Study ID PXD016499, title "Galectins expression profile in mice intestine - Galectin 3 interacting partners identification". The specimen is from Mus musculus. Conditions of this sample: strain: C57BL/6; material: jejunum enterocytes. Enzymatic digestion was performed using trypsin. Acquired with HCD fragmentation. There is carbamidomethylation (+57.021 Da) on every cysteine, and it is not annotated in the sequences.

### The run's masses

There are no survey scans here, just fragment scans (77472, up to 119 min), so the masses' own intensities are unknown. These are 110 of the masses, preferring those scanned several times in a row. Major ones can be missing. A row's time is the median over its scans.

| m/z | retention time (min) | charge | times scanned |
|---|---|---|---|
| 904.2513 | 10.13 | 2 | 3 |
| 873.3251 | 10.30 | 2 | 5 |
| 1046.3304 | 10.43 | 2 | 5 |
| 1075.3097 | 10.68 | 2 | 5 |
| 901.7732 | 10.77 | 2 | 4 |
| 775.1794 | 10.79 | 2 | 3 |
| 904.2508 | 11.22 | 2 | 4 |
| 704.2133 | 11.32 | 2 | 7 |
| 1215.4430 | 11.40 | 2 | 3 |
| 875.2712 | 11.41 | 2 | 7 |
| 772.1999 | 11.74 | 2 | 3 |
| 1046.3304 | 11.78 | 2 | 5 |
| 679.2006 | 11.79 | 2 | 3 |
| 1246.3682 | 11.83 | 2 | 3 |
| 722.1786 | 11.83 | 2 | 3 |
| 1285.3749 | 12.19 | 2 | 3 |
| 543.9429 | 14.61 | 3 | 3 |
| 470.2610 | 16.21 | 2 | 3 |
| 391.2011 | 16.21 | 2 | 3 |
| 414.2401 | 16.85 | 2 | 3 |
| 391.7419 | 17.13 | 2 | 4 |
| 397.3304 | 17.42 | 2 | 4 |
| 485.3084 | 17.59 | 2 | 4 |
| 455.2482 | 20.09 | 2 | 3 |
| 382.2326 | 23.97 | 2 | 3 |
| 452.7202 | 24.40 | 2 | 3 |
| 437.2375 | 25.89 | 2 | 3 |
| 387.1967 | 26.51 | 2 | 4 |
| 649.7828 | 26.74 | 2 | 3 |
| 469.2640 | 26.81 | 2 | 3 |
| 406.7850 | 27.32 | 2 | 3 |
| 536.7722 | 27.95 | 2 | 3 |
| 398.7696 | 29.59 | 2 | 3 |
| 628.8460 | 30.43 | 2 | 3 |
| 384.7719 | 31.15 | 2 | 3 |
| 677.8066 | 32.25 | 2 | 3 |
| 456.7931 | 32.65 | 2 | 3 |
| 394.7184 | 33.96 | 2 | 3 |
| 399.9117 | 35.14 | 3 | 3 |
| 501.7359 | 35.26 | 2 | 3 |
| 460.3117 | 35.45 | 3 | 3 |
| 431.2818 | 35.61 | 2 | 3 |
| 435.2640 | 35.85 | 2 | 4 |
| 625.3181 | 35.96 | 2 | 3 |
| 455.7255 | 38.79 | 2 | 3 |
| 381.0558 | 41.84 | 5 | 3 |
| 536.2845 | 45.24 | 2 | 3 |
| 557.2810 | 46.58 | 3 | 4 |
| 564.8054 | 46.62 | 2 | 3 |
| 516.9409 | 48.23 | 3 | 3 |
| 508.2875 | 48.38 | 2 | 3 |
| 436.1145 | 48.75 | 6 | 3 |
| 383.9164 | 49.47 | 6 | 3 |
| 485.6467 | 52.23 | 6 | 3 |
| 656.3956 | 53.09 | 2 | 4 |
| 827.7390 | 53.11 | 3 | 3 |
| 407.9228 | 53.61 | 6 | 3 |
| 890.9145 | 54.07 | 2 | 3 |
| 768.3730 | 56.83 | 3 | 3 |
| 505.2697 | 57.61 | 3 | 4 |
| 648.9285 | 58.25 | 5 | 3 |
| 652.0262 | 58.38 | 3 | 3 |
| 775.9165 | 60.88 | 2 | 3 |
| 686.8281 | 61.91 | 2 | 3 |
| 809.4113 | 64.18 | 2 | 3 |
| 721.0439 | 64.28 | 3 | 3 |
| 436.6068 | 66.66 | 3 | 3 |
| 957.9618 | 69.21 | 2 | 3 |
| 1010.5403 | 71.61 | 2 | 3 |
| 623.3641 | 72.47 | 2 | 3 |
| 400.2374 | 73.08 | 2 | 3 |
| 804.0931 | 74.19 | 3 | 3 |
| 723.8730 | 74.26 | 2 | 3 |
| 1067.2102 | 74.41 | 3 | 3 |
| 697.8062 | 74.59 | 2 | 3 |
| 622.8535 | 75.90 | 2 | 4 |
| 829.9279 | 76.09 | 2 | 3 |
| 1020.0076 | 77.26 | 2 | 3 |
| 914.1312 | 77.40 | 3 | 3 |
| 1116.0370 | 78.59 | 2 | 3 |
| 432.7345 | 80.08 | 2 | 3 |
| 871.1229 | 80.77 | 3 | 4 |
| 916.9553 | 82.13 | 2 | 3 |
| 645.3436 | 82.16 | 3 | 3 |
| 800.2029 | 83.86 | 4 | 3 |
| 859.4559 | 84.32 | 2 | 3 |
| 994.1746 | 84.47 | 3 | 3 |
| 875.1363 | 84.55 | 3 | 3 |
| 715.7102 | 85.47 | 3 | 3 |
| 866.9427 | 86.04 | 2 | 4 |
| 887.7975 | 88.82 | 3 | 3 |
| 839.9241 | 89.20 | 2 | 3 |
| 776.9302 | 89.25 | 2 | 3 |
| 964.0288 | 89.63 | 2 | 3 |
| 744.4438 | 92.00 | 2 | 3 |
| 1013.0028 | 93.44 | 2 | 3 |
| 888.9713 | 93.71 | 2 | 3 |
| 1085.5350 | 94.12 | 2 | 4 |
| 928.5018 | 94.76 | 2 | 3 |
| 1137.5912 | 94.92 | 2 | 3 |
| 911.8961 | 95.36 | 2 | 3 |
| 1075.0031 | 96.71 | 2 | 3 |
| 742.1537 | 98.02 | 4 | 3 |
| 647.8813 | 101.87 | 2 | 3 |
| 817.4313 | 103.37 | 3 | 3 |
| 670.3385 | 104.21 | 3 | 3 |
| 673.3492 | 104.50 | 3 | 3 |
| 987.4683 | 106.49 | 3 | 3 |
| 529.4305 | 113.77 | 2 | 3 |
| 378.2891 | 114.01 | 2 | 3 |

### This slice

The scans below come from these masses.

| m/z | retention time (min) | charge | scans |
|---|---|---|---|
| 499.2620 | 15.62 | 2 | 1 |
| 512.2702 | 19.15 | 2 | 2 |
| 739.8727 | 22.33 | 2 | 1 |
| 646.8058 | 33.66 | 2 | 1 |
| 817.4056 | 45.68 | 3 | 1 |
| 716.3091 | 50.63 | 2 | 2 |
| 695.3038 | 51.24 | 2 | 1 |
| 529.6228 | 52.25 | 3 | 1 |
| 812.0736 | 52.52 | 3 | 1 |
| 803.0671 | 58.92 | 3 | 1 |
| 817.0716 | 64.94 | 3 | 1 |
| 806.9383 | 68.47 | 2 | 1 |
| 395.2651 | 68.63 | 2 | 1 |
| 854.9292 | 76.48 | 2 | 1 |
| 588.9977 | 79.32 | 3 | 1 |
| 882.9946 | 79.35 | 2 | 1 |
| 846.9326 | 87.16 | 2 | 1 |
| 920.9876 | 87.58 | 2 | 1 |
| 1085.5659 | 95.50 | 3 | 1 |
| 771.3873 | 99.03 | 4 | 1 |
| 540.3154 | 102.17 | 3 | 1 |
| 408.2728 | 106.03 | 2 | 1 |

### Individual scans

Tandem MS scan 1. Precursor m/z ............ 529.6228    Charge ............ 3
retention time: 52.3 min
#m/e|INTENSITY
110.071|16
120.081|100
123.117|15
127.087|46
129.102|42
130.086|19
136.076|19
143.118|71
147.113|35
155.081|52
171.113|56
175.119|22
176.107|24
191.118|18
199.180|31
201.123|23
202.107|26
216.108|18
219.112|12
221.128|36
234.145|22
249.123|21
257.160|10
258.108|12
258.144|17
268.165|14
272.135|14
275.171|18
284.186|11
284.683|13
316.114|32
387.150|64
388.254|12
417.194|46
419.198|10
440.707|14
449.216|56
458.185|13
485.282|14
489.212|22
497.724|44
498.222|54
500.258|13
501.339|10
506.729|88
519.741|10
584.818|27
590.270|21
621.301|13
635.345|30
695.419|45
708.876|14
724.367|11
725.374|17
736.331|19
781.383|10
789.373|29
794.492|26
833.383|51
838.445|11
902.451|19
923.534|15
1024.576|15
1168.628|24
Annotation: 147.113 y1 | 275.171 y2 | 388.254 y3 | 501.339 y4 | 695.419 y6 | 794.492 y7 | 923.534 y8 | 1024.576 y9 | 1168.628 y11 | 584.818 y11++ | 635.345 y12++ | 708.876 y13++ | 171.113 b2 | 129.102 y1-H2O | 130.086 y1-NH3 | 257.160 y2-H2O | 258.144 y2-NH3 | 143.118 a2 | 417.194 int. STEV | 110.071 imm H | 120.081 imm F
ID: VAFTGSTEVGHLIQK (very high)

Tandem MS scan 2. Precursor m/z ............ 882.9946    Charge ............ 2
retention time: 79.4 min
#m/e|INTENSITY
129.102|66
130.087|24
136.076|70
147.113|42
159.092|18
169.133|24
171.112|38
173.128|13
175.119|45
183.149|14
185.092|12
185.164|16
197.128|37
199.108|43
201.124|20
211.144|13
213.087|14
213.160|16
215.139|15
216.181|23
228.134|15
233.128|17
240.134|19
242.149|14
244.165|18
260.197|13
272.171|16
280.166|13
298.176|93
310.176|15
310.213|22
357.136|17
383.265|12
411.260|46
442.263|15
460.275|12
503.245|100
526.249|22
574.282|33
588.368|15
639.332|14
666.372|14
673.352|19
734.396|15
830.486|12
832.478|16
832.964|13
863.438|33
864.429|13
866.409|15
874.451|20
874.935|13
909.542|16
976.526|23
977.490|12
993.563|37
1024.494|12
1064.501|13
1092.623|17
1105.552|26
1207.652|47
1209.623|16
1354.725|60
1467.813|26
Annotation: 147.113 y1 | 260.197 y2 | 460.275 y4 | 588.368 y5 | 830.486 y7 | 993.563 y8 | 1092.623 y9 | 1207.652 y10 | 1354.725 y11 | 1467.813 y12 | 734.396 y12++ | 832.478 y14++ | 199.108 b2 | 298.176 b3 | 411.260 b4 | 673.352 b6 | 129.102 y1-H2O | 130.087 y1-NH3 | 442.263 y4-H2O | 976.526 y8-NH3 | 280.166 b3-H2O | 171.112 a2 | 383.265 a4 | 169.133 int. PV-CO | 185.164 int. VL-CO | 197.128 int. PV | 213.160 int. VL | 310.213 int. PVL | 136.076 imm Y
ID: TPVLFDVYEIKEAIK (very high)

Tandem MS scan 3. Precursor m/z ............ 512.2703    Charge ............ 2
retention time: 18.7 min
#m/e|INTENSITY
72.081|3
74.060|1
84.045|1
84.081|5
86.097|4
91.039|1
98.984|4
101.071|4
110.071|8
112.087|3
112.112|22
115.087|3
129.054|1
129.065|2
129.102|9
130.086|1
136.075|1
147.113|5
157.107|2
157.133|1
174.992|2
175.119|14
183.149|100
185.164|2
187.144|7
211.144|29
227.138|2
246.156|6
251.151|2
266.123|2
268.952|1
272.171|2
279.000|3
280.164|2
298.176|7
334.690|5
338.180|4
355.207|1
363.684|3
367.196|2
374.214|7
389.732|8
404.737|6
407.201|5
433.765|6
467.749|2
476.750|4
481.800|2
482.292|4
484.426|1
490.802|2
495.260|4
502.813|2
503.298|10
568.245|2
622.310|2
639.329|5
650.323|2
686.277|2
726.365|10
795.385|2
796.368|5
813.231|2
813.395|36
Annotation: 175.119 y1 | 246.156 y2 | 374.214 y3 | 639.329 y5 | 726.365 y6 | 363.684 y6++ | 813.395 y7 | 407.201 y7++ | 211.144 b2 | 298.176 b3 | 650.323 b6 | 157.107 y1-H2O | 622.310 y5-NH3 | 795.385 y7-H2O | 796.368 y7-NH3 | 280.164 b3-H2O | 367.196 b4-H2O | 495.260 b5-H2O | 183.149 a2 | 266.123 int. QH | 84.045 imm Q-NH3 | 86.097 imm L/I | 101.071 imm Q | 110.071 imm H | 112.087 imm R-NH3
ID: (+26.02)-ALSSQHQAR (low)

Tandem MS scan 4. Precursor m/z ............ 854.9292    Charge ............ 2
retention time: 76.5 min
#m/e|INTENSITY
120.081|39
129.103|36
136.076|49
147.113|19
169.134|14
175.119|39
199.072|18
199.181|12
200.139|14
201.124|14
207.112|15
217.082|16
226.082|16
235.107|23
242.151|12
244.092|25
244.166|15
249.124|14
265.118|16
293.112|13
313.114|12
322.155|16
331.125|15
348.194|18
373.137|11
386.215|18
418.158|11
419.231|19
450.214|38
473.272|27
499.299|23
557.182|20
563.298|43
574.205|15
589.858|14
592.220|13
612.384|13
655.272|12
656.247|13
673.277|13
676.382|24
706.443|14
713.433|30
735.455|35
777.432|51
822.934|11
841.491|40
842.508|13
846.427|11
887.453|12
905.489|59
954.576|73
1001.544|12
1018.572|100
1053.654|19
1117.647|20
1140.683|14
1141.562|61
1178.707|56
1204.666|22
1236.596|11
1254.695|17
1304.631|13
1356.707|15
Annotation: 175.119 y1 | 322.155 y2 | 450.214 y3 | 563.298 y4 | 676.382 y5 | 777.432 y6 | 905.489 y7 | 1018.572 y8 | 1117.647 y9 | 1204.666 y10 | 592.220 b6 | 386.215 y3-CH4SO | 499.299 y4-CH4SO | 612.384 y5-CH4SO | 713.433 y6-CH4SO | 841.491 y7-CH4SO | 954.576 y8-CH4SO | 1001.544 y8-NH3 | 244.092 b3-H2O | 373.137 b4-H2O | 574.205 b6-H2O | 673.277 b7-H2O | 822.934 p-CH4SO++ | 313.114 int. SEN-H2O | 331.125 int. SEN | 418.158 int. SSEN
ID: SSSENSVLQTLLQM(+15.99)R (very high)

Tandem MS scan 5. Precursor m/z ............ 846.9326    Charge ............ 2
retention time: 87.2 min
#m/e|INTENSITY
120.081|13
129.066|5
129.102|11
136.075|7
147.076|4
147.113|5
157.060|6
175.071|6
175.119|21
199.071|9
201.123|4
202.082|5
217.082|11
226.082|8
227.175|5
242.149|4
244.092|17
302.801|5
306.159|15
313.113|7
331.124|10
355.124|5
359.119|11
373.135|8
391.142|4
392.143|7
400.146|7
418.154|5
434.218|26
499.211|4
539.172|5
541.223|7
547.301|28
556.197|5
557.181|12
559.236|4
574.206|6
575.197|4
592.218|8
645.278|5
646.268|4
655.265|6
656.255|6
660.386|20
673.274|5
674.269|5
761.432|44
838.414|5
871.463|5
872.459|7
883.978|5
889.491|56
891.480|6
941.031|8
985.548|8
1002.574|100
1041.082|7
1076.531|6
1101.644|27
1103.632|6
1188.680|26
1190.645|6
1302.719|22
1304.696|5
Compared with scan 4, this peptide measures about 15.99 Da lighter. Shared peaks include scan 4's b6 and y1. Moved by the same mass: scan 4's y2 to 306.159, y3 to 434.218, y4 to 547.301, y5 to 660.386, y6 to 761.432.
Annotation: 175.119 y1 | 306.159 y2 | 434.218 y3 | 547.301 y4 | 660.386 y5 | 761.432 y6 | 889.491 y7 | 1002.574 y8 | 1101.644 y9 | 1188.680 y10 | 1302.719 y11 | 175.071 b2 | 391.142 b4 | 592.218 b6 | 872.459 y7-NH3 | 985.548 y8-NH3 | 157.060 b2-H2O | 244.092 b3-H2O | 373.135 b4-H2O | 574.206 b6-H2O | 575.197 b6-NH3 | 673.274 b7-H2O | 147.076 a2 | 838.414 p-NH3++ | 199.071 int. SE-H2O | 202.082 int. NS | 217.082 int. SE | 227.175 int. LL | 242.149 int. LQ | 313.113 int. SEN-H2O | 331.124 int. SEN | 418.154 int. SSEN
ID: SSSENSVLQTLLQMR (very high)

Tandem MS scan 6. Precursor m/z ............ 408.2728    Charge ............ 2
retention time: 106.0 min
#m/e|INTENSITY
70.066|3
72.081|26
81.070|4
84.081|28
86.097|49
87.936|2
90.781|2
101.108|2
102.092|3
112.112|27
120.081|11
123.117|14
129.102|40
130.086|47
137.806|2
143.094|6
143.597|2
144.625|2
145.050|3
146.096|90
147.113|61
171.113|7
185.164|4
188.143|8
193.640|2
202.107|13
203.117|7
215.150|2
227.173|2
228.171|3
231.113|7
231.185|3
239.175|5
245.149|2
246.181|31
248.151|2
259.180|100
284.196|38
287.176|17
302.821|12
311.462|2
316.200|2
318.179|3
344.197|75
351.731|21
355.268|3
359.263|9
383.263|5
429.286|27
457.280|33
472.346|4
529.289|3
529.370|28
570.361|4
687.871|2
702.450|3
Annotation: no ion series assigned
ID: no reliable match

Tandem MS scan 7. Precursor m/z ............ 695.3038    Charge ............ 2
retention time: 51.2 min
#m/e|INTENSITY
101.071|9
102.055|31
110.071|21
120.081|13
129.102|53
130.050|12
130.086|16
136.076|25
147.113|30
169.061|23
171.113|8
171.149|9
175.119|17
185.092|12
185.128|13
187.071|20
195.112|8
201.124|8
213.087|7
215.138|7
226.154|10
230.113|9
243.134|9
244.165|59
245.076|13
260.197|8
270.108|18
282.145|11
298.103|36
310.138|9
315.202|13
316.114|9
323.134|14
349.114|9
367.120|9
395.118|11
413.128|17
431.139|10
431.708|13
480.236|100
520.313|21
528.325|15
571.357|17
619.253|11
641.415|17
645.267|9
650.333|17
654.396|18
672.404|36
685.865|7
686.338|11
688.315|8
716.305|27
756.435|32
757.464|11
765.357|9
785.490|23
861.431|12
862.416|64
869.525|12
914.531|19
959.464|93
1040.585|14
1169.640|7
Annotation: 147.113 y1 | 244.165 y2 | 315.202 y3 | 650.333 y6 | 765.357 y7 | 862.416 y8 | 431.708 y8++ | 959.464 y9 | 480.236 y9++ | 187.071 b2 | 316.114 b3 | 431.139 b4 | 129.102 y1-H2O | 130.086 y1-NH3 | 226.154 y2-H2O | 169.061 b2-H2O | 298.103 b3-H2O | 413.128 b4-H2O | 102.055 a1 | 185.092 int. DP-CO | 195.112 int. PP | 213.087 int. DP | 245.076 int. ED | 270.108 int. PDG | 310.138 int. DPP | 619.253 int. PDGFMA | 645.267 int. PPDGFM | 120.081 imm F
ID: EGEDPPDGFMAPK (very high)

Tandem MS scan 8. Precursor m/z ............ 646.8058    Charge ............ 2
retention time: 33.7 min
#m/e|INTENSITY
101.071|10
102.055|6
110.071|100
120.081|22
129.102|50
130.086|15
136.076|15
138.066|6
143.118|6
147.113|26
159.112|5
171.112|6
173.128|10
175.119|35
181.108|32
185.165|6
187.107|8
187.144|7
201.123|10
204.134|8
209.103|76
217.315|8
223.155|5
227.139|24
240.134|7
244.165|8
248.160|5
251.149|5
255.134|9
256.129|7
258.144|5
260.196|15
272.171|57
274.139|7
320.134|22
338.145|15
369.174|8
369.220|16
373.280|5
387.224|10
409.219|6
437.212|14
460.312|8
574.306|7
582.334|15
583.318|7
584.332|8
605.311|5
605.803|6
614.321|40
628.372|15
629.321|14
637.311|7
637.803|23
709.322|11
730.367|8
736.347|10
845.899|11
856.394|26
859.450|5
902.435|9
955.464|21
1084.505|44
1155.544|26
Annotation: 175.119 y1 | 709.322 y6 | 856.394 y7 | 955.464 y8 | 1084.505 y9 | 1155.544 y10 | 209.103 b2 | 338.145 b3 | 437.212 b4 | 320.134 b3-H2O | 181.108 a2 | 409.219 a4 | 637.803 p-H2O++ | 173.128 int. SI-CO | 201.123 int. SI | 102.055 imm E | 110.071 imm H | 120.081 imm F
ID: HAEVFCSISSR (very high)

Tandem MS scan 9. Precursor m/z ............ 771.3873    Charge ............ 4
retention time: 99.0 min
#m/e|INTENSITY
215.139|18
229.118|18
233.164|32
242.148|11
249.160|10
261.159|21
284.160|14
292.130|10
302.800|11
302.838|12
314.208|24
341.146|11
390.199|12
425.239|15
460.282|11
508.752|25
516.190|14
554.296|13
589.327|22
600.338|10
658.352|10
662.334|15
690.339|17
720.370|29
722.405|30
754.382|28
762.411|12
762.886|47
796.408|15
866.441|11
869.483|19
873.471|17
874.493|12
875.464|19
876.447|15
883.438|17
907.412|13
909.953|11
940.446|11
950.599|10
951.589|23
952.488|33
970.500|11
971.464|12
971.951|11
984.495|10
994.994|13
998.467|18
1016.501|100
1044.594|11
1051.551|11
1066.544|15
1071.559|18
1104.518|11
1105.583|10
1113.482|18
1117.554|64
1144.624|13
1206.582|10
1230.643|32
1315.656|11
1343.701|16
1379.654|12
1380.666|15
Annotation: 1016.501 y8 | 508.752 y8++ | 1379.654 y11 | 690.339 y11++ | 1104.518 y19++ | 261.159 b2 | 390.199 b3 | 600.338 b5 | 875.464 b7 | 233.164 a2 | 314.208 int. VTI | 516.190 int. PTSDD | 1380.666 y11 13C
ID: FLEPIFQPTSDDVTISYLPLAHM(+15.99)FER (low)

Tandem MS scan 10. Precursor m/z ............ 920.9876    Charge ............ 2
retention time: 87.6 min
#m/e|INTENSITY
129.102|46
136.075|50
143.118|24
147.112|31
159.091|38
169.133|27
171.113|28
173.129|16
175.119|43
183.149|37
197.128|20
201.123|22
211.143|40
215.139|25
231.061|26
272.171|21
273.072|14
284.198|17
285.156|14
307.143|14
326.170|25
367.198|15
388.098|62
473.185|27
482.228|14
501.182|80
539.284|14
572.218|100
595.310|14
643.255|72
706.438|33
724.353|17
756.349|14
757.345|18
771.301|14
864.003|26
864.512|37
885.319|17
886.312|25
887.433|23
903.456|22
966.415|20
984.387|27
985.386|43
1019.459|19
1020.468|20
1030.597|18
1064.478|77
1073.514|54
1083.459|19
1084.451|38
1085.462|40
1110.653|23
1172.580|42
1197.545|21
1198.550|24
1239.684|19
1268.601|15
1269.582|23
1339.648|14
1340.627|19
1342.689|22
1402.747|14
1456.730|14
Annotation: 147.112 y1 | 367.198 y3 | 482.228 y4 | 595.310 y5 | 724.353 y6 | 1073.514 y9 | 1172.580 y10 | 1342.689 y12 | 1456.730 y13 | 171.113 b2 | 284.198 b3 | 129.102 y1-H2O | 539.284 b6-NH3 | 143.118 a2 | 136.075 imm Y
ID: GILTNGLVSVYELDYGK (very high)

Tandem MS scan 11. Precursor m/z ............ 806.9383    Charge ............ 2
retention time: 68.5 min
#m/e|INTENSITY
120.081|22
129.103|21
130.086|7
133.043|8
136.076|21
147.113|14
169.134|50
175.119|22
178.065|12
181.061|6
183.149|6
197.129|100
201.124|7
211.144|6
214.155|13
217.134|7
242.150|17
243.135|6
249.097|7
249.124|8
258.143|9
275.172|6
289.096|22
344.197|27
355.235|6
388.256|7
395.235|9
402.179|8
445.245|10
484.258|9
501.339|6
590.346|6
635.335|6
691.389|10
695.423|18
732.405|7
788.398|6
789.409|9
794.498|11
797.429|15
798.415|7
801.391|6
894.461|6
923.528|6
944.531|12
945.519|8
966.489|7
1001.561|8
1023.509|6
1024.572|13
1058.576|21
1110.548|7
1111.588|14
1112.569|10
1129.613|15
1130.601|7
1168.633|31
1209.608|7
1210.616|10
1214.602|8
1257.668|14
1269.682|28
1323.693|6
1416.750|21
Compared with scan 1, this peptide measures about 26.02 Da heavier. The peaks in common include that scan's y2, y3, y4, y6, y7, y8, y9 and y11. Shifted by that mass: scan 1's b2 to 197.129.
Annotation: 147.113 y1 | 275.172 y2 | 388.256 y3 | 501.339 y4 | 695.423 y6 | 794.498 y7 | 923.528 y8 | 1024.572 y9 | 1168.633 y11 | 1269.682 y12 | 1416.750 y13 | 197.129 b2 | 344.197 b3 | 445.245 b4 | 129.103 y1-H2O | 130.086 y1-NH3 | 258.143 y2-NH3 | 484.258 b5-H2O | 169.134 a2 | 214.155 int. IQ-CO | 242.150 int. IQ | 249.124 int. FT | 355.235 int. LIQ | 120.081 imm F
ID: (+26.02)-VAFTGSTEVGHLIQK (high)

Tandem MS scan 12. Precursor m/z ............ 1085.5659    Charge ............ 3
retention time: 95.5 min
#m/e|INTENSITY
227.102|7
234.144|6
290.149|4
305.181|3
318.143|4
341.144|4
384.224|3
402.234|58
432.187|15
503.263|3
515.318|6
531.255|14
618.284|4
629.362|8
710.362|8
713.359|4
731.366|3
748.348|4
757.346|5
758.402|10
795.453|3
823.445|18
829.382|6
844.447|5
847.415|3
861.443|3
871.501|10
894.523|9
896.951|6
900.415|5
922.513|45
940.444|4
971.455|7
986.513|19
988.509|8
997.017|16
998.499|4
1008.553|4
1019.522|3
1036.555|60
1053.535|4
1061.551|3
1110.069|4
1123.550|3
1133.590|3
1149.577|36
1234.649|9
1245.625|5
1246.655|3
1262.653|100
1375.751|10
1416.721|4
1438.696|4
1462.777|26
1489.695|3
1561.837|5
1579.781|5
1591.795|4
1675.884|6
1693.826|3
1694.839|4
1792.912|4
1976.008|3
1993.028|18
Annotation: 234.144 y2 | 305.181 y3 | 402.234 y4 | 515.318 y5 | 629.362 y6 | 758.402 y7 | 986.513 y9 | 1149.577 y10 | 1375.751 y12 | 1462.777 y13 | 1561.837 y14 | 1675.884 y15 | 1061.551 y19++ | 1110.069 y20++ | 710.362 b6 | 823.445 b7 | 922.513 b8 | 1036.555 b9 | 1262.653 b11 | 1416.721 b13 | 1579.781 b14 | 1693.826 b15 | 847.415 b15++ | 1792.912 b16 | 896.951 b16++ | 1993.028 b18 | 997.017 b18++ | 384.224 y4-H2O | 1019.522 b9-NH3 | 1245.625 b11-NH3 | 1976.008 b18-NH3 | 988.509 b18-NH3++ | 795.453 a7 | 894.523 a8 | 1234.649 a11 | 227.102 int. PE | 318.143 int. PGY | 341.144 int. NPE | 432.187 int. PGYN | 531.255 int. PGYNV | 618.284 int. PGYNVS | 1694.839 b15 13C
ID: RVYGSFLVNPEPGYNVSLLYDLENLPASK (very high)

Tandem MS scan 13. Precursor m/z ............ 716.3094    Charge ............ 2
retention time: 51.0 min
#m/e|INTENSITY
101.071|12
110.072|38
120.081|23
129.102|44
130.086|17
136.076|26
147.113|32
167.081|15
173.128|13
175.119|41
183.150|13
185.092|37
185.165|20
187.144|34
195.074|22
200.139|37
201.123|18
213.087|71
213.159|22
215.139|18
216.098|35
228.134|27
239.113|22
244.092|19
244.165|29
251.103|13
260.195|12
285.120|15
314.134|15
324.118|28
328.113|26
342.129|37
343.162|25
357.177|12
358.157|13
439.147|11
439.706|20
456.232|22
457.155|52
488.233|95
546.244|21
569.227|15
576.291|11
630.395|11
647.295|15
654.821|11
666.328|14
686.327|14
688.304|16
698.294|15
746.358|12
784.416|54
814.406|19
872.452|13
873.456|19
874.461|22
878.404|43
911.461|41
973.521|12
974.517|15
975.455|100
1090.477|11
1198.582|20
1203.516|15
Annotation: 147.113 y1 | 244.165 y2 | 666.328 y6 | 878.404 y8 | 439.706 y8++ | 975.455 y9 | 488.233 y9++ | 1090.477 y10 | 213.087 b2 | 342.129 b3 | 457.155 b4 | 129.102 y1-H2O | 130.086 y1-NH3 | 814.406 y8-CH4SO | 911.461 y9-CH4SO | 456.232 y9-CH4SO++ | 195.074 b2-H2O | 324.118 b3-H2O | 439.147 b4-H2O | 185.092 a2 | 314.134 a3 | 120.081 imm F
ID: (+26.02)-EGEDPPDGFM(+15.99)APK (moderate)

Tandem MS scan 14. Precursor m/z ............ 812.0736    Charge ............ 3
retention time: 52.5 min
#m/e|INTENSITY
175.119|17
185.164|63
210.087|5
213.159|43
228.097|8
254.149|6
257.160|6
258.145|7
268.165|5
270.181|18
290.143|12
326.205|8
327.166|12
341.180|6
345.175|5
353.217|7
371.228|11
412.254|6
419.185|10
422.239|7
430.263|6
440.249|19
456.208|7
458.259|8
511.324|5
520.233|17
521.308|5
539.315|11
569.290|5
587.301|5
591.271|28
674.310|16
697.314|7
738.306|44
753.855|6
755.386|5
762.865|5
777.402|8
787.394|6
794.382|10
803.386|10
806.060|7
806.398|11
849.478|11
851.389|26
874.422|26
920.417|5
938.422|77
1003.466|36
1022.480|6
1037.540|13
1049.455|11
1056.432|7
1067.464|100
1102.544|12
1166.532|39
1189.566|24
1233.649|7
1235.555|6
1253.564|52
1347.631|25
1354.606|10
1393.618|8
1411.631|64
Annotation: 849.478 y8 | 1037.540 y10 | 1233.649 y12 | 257.160 y2-H2O | 258.145 y2-NH3 | 1056.432 b9-NH3 | 1022.480 b19-NH3++ | 806.060 p-H2O+++ | 806.398 p-NH3+++
ID: QTLEEHYGDKPVGMGGTFIVQK (low)

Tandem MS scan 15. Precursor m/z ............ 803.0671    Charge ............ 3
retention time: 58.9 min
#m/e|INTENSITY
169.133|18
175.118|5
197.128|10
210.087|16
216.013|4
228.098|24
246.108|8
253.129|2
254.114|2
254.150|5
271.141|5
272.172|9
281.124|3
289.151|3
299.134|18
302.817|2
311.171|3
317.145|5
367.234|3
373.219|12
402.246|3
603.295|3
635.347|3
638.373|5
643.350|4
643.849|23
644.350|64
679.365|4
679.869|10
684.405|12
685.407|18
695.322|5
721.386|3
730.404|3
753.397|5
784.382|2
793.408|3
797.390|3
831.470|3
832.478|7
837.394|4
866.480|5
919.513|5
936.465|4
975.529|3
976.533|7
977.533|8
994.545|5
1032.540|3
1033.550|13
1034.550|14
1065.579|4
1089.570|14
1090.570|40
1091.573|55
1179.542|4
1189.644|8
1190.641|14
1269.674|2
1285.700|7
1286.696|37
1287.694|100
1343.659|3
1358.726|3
Annotation: 175.118 y1 | 402.246 y3 | 638.373 y5 | 753.397 y6 | 866.480 y7 | 994.545 y8 | 1065.579 y9 | 1343.659 y11 | 281.124 b5++ | 837.394 b7 | 936.465 b8 | 1179.542 b10 | 976.533 y8-H2O | 797.390 p-NH3+++ | 977.533 y8-H2O 13C
ID: KSEESYLVQDYAQLDHVQVR (high)

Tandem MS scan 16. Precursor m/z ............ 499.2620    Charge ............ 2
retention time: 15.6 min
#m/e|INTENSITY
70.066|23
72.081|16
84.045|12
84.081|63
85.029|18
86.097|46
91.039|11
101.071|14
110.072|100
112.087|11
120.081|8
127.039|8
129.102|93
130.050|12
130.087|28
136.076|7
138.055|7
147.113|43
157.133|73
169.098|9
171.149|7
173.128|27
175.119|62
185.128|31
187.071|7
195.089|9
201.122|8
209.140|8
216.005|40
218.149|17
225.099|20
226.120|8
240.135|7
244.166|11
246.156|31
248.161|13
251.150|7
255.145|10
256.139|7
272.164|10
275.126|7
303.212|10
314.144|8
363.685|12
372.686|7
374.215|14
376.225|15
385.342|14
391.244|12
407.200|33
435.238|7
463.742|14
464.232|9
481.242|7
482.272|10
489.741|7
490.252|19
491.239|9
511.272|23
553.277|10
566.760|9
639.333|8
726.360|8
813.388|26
Annotation: 175.119 y1 | 246.156 y2 | 374.215 y3 | 511.272 y4 | 256.139 y4++ | 639.333 y5 | 726.360 y6 | 363.685 y6++ | 813.388 y7 | 407.200 y7++ | 463.742 y8++ | 185.128 b2 | 272.164 b3 | 157.133 a2 | 244.166 a3 | 490.252 p-H2O++ | 173.128 int. LS-CO | 201.122 int. LS | 84.045 imm Q-NH3 | 86.097 imm L/I | 101.071 imm Q | 110.072 imm H | 112.087 imm R-NH3
ID: ALSSQHQAR (very high)

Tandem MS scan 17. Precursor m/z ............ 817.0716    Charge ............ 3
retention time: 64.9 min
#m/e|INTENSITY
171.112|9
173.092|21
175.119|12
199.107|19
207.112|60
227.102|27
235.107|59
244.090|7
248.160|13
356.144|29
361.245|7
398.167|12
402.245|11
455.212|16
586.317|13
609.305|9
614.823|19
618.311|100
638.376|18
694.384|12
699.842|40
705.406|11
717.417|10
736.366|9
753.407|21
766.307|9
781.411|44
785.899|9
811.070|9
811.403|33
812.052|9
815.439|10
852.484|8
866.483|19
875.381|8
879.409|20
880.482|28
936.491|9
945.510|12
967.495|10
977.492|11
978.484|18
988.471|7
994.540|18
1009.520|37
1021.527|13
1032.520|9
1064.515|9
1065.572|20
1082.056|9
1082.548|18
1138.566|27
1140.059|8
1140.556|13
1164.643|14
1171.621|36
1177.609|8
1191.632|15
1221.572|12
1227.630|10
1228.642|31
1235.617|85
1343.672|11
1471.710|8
Compared with scan 15, this peptide measures about 42.01 Da heavier. The peaks in common include that scan's y1, y3, y5, y6, y7, y8, y9 and y11. Moved by the same mass: scan 15's b7 to 879.409, b8 to 978.484, b10 to 1221.572.
Annotation: 175.119 y1 | 402.245 y3 | 638.376 y5 | 753.407 y6 | 866.483 y7 | 994.540 y8 | 1065.572 y9 | 1228.642 y10 | 614.823 y10++ | 1343.672 y11 | 1471.710 y12 | 736.366 y12++ | 785.899 y13++ | 967.495 y16++ | 1140.059 y19++ | 171.112 b1 | 879.409 b7 | 978.484 b8 | 1221.572 b10 | 811.070 p-H2O+++ | 811.403 p-NH3+++ | 1140.556 y19++ 13C
ID: (+42.01)-KSEESYLVQDYAQLDHVQVR (high)

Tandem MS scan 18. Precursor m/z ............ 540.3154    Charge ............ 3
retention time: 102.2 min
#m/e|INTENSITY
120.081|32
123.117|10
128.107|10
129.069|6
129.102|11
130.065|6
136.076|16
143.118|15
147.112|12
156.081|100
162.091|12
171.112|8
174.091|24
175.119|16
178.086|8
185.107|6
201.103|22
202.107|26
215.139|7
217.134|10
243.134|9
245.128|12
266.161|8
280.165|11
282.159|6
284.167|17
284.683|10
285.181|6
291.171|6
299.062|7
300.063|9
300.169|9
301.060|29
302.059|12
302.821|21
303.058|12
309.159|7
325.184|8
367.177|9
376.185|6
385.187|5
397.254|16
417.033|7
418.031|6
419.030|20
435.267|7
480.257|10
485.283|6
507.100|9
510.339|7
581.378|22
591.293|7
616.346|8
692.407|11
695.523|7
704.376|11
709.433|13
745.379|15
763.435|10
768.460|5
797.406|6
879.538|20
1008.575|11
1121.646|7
Annotation: 147.112 y1 | 284.167 y2 | 397.254 y3 | 510.339 y4 | 581.378 y5 | 709.433 y6 | 879.538 y8 | 1008.575 y9 | 1121.646 y10 | 385.187 b3 | 797.406 b7 | 129.102 y1-H2O | 266.161 y2-H2O | 692.407 y6-NH3 | 367.177 b3-H2O | 480.257 b4-H2O | 201.103 a1 | 300.169 a2 | 435.267 int. AILH
ID: (+42.01)-WVGILEGLQAILHK (high)

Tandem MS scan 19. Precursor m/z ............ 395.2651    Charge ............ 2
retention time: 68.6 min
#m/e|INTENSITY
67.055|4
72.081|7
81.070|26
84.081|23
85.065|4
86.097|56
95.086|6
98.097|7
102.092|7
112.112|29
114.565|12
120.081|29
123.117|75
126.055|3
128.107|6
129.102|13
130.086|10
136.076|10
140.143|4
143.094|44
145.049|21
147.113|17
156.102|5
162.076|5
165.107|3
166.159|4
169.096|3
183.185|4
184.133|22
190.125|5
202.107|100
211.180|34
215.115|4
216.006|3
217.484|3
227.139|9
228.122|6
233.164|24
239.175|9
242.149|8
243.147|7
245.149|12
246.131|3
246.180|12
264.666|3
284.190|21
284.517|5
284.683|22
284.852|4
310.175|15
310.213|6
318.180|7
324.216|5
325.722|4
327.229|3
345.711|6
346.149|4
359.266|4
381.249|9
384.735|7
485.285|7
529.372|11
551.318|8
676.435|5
Annotation: 147.113 y1 | 246.180 y2 | 359.266 y3 | 529.372 y5 | 676.435 y6 | 318.180 b3 | 129.102 y1-H2O | 130.086 y1-NH3 | 243.147 b2-H2O | 233.164 a2 | 72.081 imm V | 84.081 imm K-NH3 | 86.097 imm L/I | 120.081 imm F
ID: LFGLLVK (very high)

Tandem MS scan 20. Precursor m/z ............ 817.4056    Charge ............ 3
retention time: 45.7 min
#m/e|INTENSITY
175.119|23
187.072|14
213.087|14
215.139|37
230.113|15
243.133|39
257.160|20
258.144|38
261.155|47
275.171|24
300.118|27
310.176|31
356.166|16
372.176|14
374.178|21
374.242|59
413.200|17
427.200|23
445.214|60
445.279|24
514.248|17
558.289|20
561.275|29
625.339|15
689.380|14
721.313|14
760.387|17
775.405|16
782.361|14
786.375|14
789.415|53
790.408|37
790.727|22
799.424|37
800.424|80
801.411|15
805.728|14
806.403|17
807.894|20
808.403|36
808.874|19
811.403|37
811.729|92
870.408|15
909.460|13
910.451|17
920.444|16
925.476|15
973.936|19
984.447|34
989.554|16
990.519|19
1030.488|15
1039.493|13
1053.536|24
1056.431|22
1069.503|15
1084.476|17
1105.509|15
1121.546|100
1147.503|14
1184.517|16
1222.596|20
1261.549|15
Annotation: 275.171 y2 | 374.242 y3 | 1053.536 y10 | 625.339 y12++ | 689.380 y13++ | 775.405 y15++ | 925.476 y17++ | 230.113 b2 | 257.160 y2-H2O | 258.144 y2-NH3 | 213.087 b2-NH3 | 721.313 b6-NH3 | 1056.431 b9-NH3 | 1184.517 b10-NH3 | 973.936 b18-NH3++ | 1030.488 b19-NH3++ | 811.403 p-H2O+++ | 811.729 p-NH3+++ | 372.176 int. LEE
ID: QTLEEHYGDKPVGM(+15.99)GGTFIVQK (high)

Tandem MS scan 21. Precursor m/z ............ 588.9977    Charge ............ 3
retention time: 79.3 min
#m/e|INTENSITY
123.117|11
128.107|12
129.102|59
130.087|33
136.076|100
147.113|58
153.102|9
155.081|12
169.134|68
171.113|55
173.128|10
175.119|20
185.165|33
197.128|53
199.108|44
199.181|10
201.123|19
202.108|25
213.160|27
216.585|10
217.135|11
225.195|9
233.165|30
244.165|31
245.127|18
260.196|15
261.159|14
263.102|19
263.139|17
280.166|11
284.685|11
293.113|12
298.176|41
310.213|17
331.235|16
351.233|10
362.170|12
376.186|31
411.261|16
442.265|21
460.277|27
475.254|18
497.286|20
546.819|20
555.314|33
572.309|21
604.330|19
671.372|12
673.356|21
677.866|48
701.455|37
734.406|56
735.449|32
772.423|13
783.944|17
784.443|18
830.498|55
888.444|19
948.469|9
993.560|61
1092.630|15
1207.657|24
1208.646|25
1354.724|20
The same neutral mass as scan 2, in a different charge state and at about the same time. The peaks in common include scan 2's y2, y4, y7, y8, y9, y10, y11 and y12++.
Annotation: 147.113 y1 | 260.196 y2 | 331.235 y3 | 460.277 y4 | 701.455 y6 | 351.233 y6++ | 830.498 y7 | 993.560 y8 | 497.286 y8++ | 1092.630 y9 | 546.819 y9++ | 1207.657 y10 | 604.330 y10++ | 1354.724 y11 | 677.866 y11++ | 734.406 y12++ | 783.944 y13++ | 555.314 y14+++ | 199.108 b2 | 298.176 b3 | 411.261 b4 | 673.356 b6 | 772.423 b7 | 129.102 y1-H2O | 130.087 y1-NH3 | 442.265 y4-H2O | 280.166 b3-H2O | 171.113 a2 | 169.134 int. PV-CO | 185.165 int. VL-CO | 197.128 int. PV | 213.160 int. VL | 233.165 int. LF-CO | 261.159 int. LF | 263.102 int. FD | 263.139 int. VY | 293.113 int. YE | 310.213 int. PVL | 362.170 int. FDV | 376.186 int. LFD | 475.254 int. VLFD | 572.309 int. PVLFD | 671.372 int. PVLFDV | 136.076 imm Y | 784.443 y13++ 13C
ID: TPVLFDVYEIKEAIK (very high)

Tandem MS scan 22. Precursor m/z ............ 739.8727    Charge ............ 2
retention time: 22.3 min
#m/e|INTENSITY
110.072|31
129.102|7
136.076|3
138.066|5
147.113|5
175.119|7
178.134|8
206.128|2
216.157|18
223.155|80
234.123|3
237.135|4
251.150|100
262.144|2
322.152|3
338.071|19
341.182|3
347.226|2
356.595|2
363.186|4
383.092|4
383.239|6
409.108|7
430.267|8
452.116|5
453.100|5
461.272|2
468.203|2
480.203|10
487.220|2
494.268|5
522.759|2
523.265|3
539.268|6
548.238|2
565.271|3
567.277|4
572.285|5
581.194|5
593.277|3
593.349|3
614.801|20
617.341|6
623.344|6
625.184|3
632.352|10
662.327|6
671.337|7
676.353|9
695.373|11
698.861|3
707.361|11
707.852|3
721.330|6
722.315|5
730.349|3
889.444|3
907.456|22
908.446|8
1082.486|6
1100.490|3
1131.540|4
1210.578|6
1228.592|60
Annotation: 147.113 y1 | 363.186 y3 | 567.277 y5 | 695.373 y6 | 907.456 y8 | 522.759 y9++ | 1131.540 y10 | 1228.592 y11 | 614.801 y11++ | 671.337 y12++ | 251.150 b2 | 129.102 y1-H2O | 889.444 y8-H2O | 1210.578 y11-H2O | 223.155 a2 | 322.152 int. PSH | 341.182 int. PDK | 662.327 int. PSHPDK | 110.072 imm H
ID: HLPSHPDKGFTDK (very high)

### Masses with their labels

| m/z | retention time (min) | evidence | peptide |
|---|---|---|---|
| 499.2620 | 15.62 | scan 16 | ALSSQHQAR |
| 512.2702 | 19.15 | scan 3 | (+26.02)-ALSSQHQAR (only a guess) |
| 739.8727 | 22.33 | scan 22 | HLPSHPDKGFTDK |
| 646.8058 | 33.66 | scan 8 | HAEVFCSISSR |
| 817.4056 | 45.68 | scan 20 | QTLEEHYGDKPVGM(+15.99)GGTFIVQK |
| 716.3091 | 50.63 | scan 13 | (+26.02)-EGEDPPDGFM(+15.99)APK (uncertain) |
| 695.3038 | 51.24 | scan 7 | EGEDPPDGFMAPK |
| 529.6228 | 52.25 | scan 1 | VAFTGSTEVGHLIQK |
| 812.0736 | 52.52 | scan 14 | QTLEEHYGDKPVGMGGTFIVQK (uncertain) |
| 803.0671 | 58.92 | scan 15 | KSEESYLVQDYAQLDHVQVR |
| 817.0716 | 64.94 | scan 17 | (+42.01)-KSEESYLVQDYAQLDHVQVR |
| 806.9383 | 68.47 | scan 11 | (+26.02)-VAFTGSTEVGHLIQK |
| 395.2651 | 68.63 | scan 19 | LFGLLVK |
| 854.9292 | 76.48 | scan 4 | SSSENSVLQTLLQM(+15.99)R |
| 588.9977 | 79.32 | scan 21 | TPVLFDVYEIKEAIK |
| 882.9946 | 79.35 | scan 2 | TPVLFDVYEIKEAIK |
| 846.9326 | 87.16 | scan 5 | SSSENSVLQTLLQMR |
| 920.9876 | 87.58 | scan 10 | GILTNGLVSVYELDYGK |
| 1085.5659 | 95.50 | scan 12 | RVYGSFLVNPEPGYNVSLLYDLENLPASK |
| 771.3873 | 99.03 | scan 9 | FLEPIFQPTSDDVTISYLPLAHM(+15.99)FER (uncertain) |
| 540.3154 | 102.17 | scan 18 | (+42.01)-WVGILEGLQAILHK |
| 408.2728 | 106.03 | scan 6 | unknown |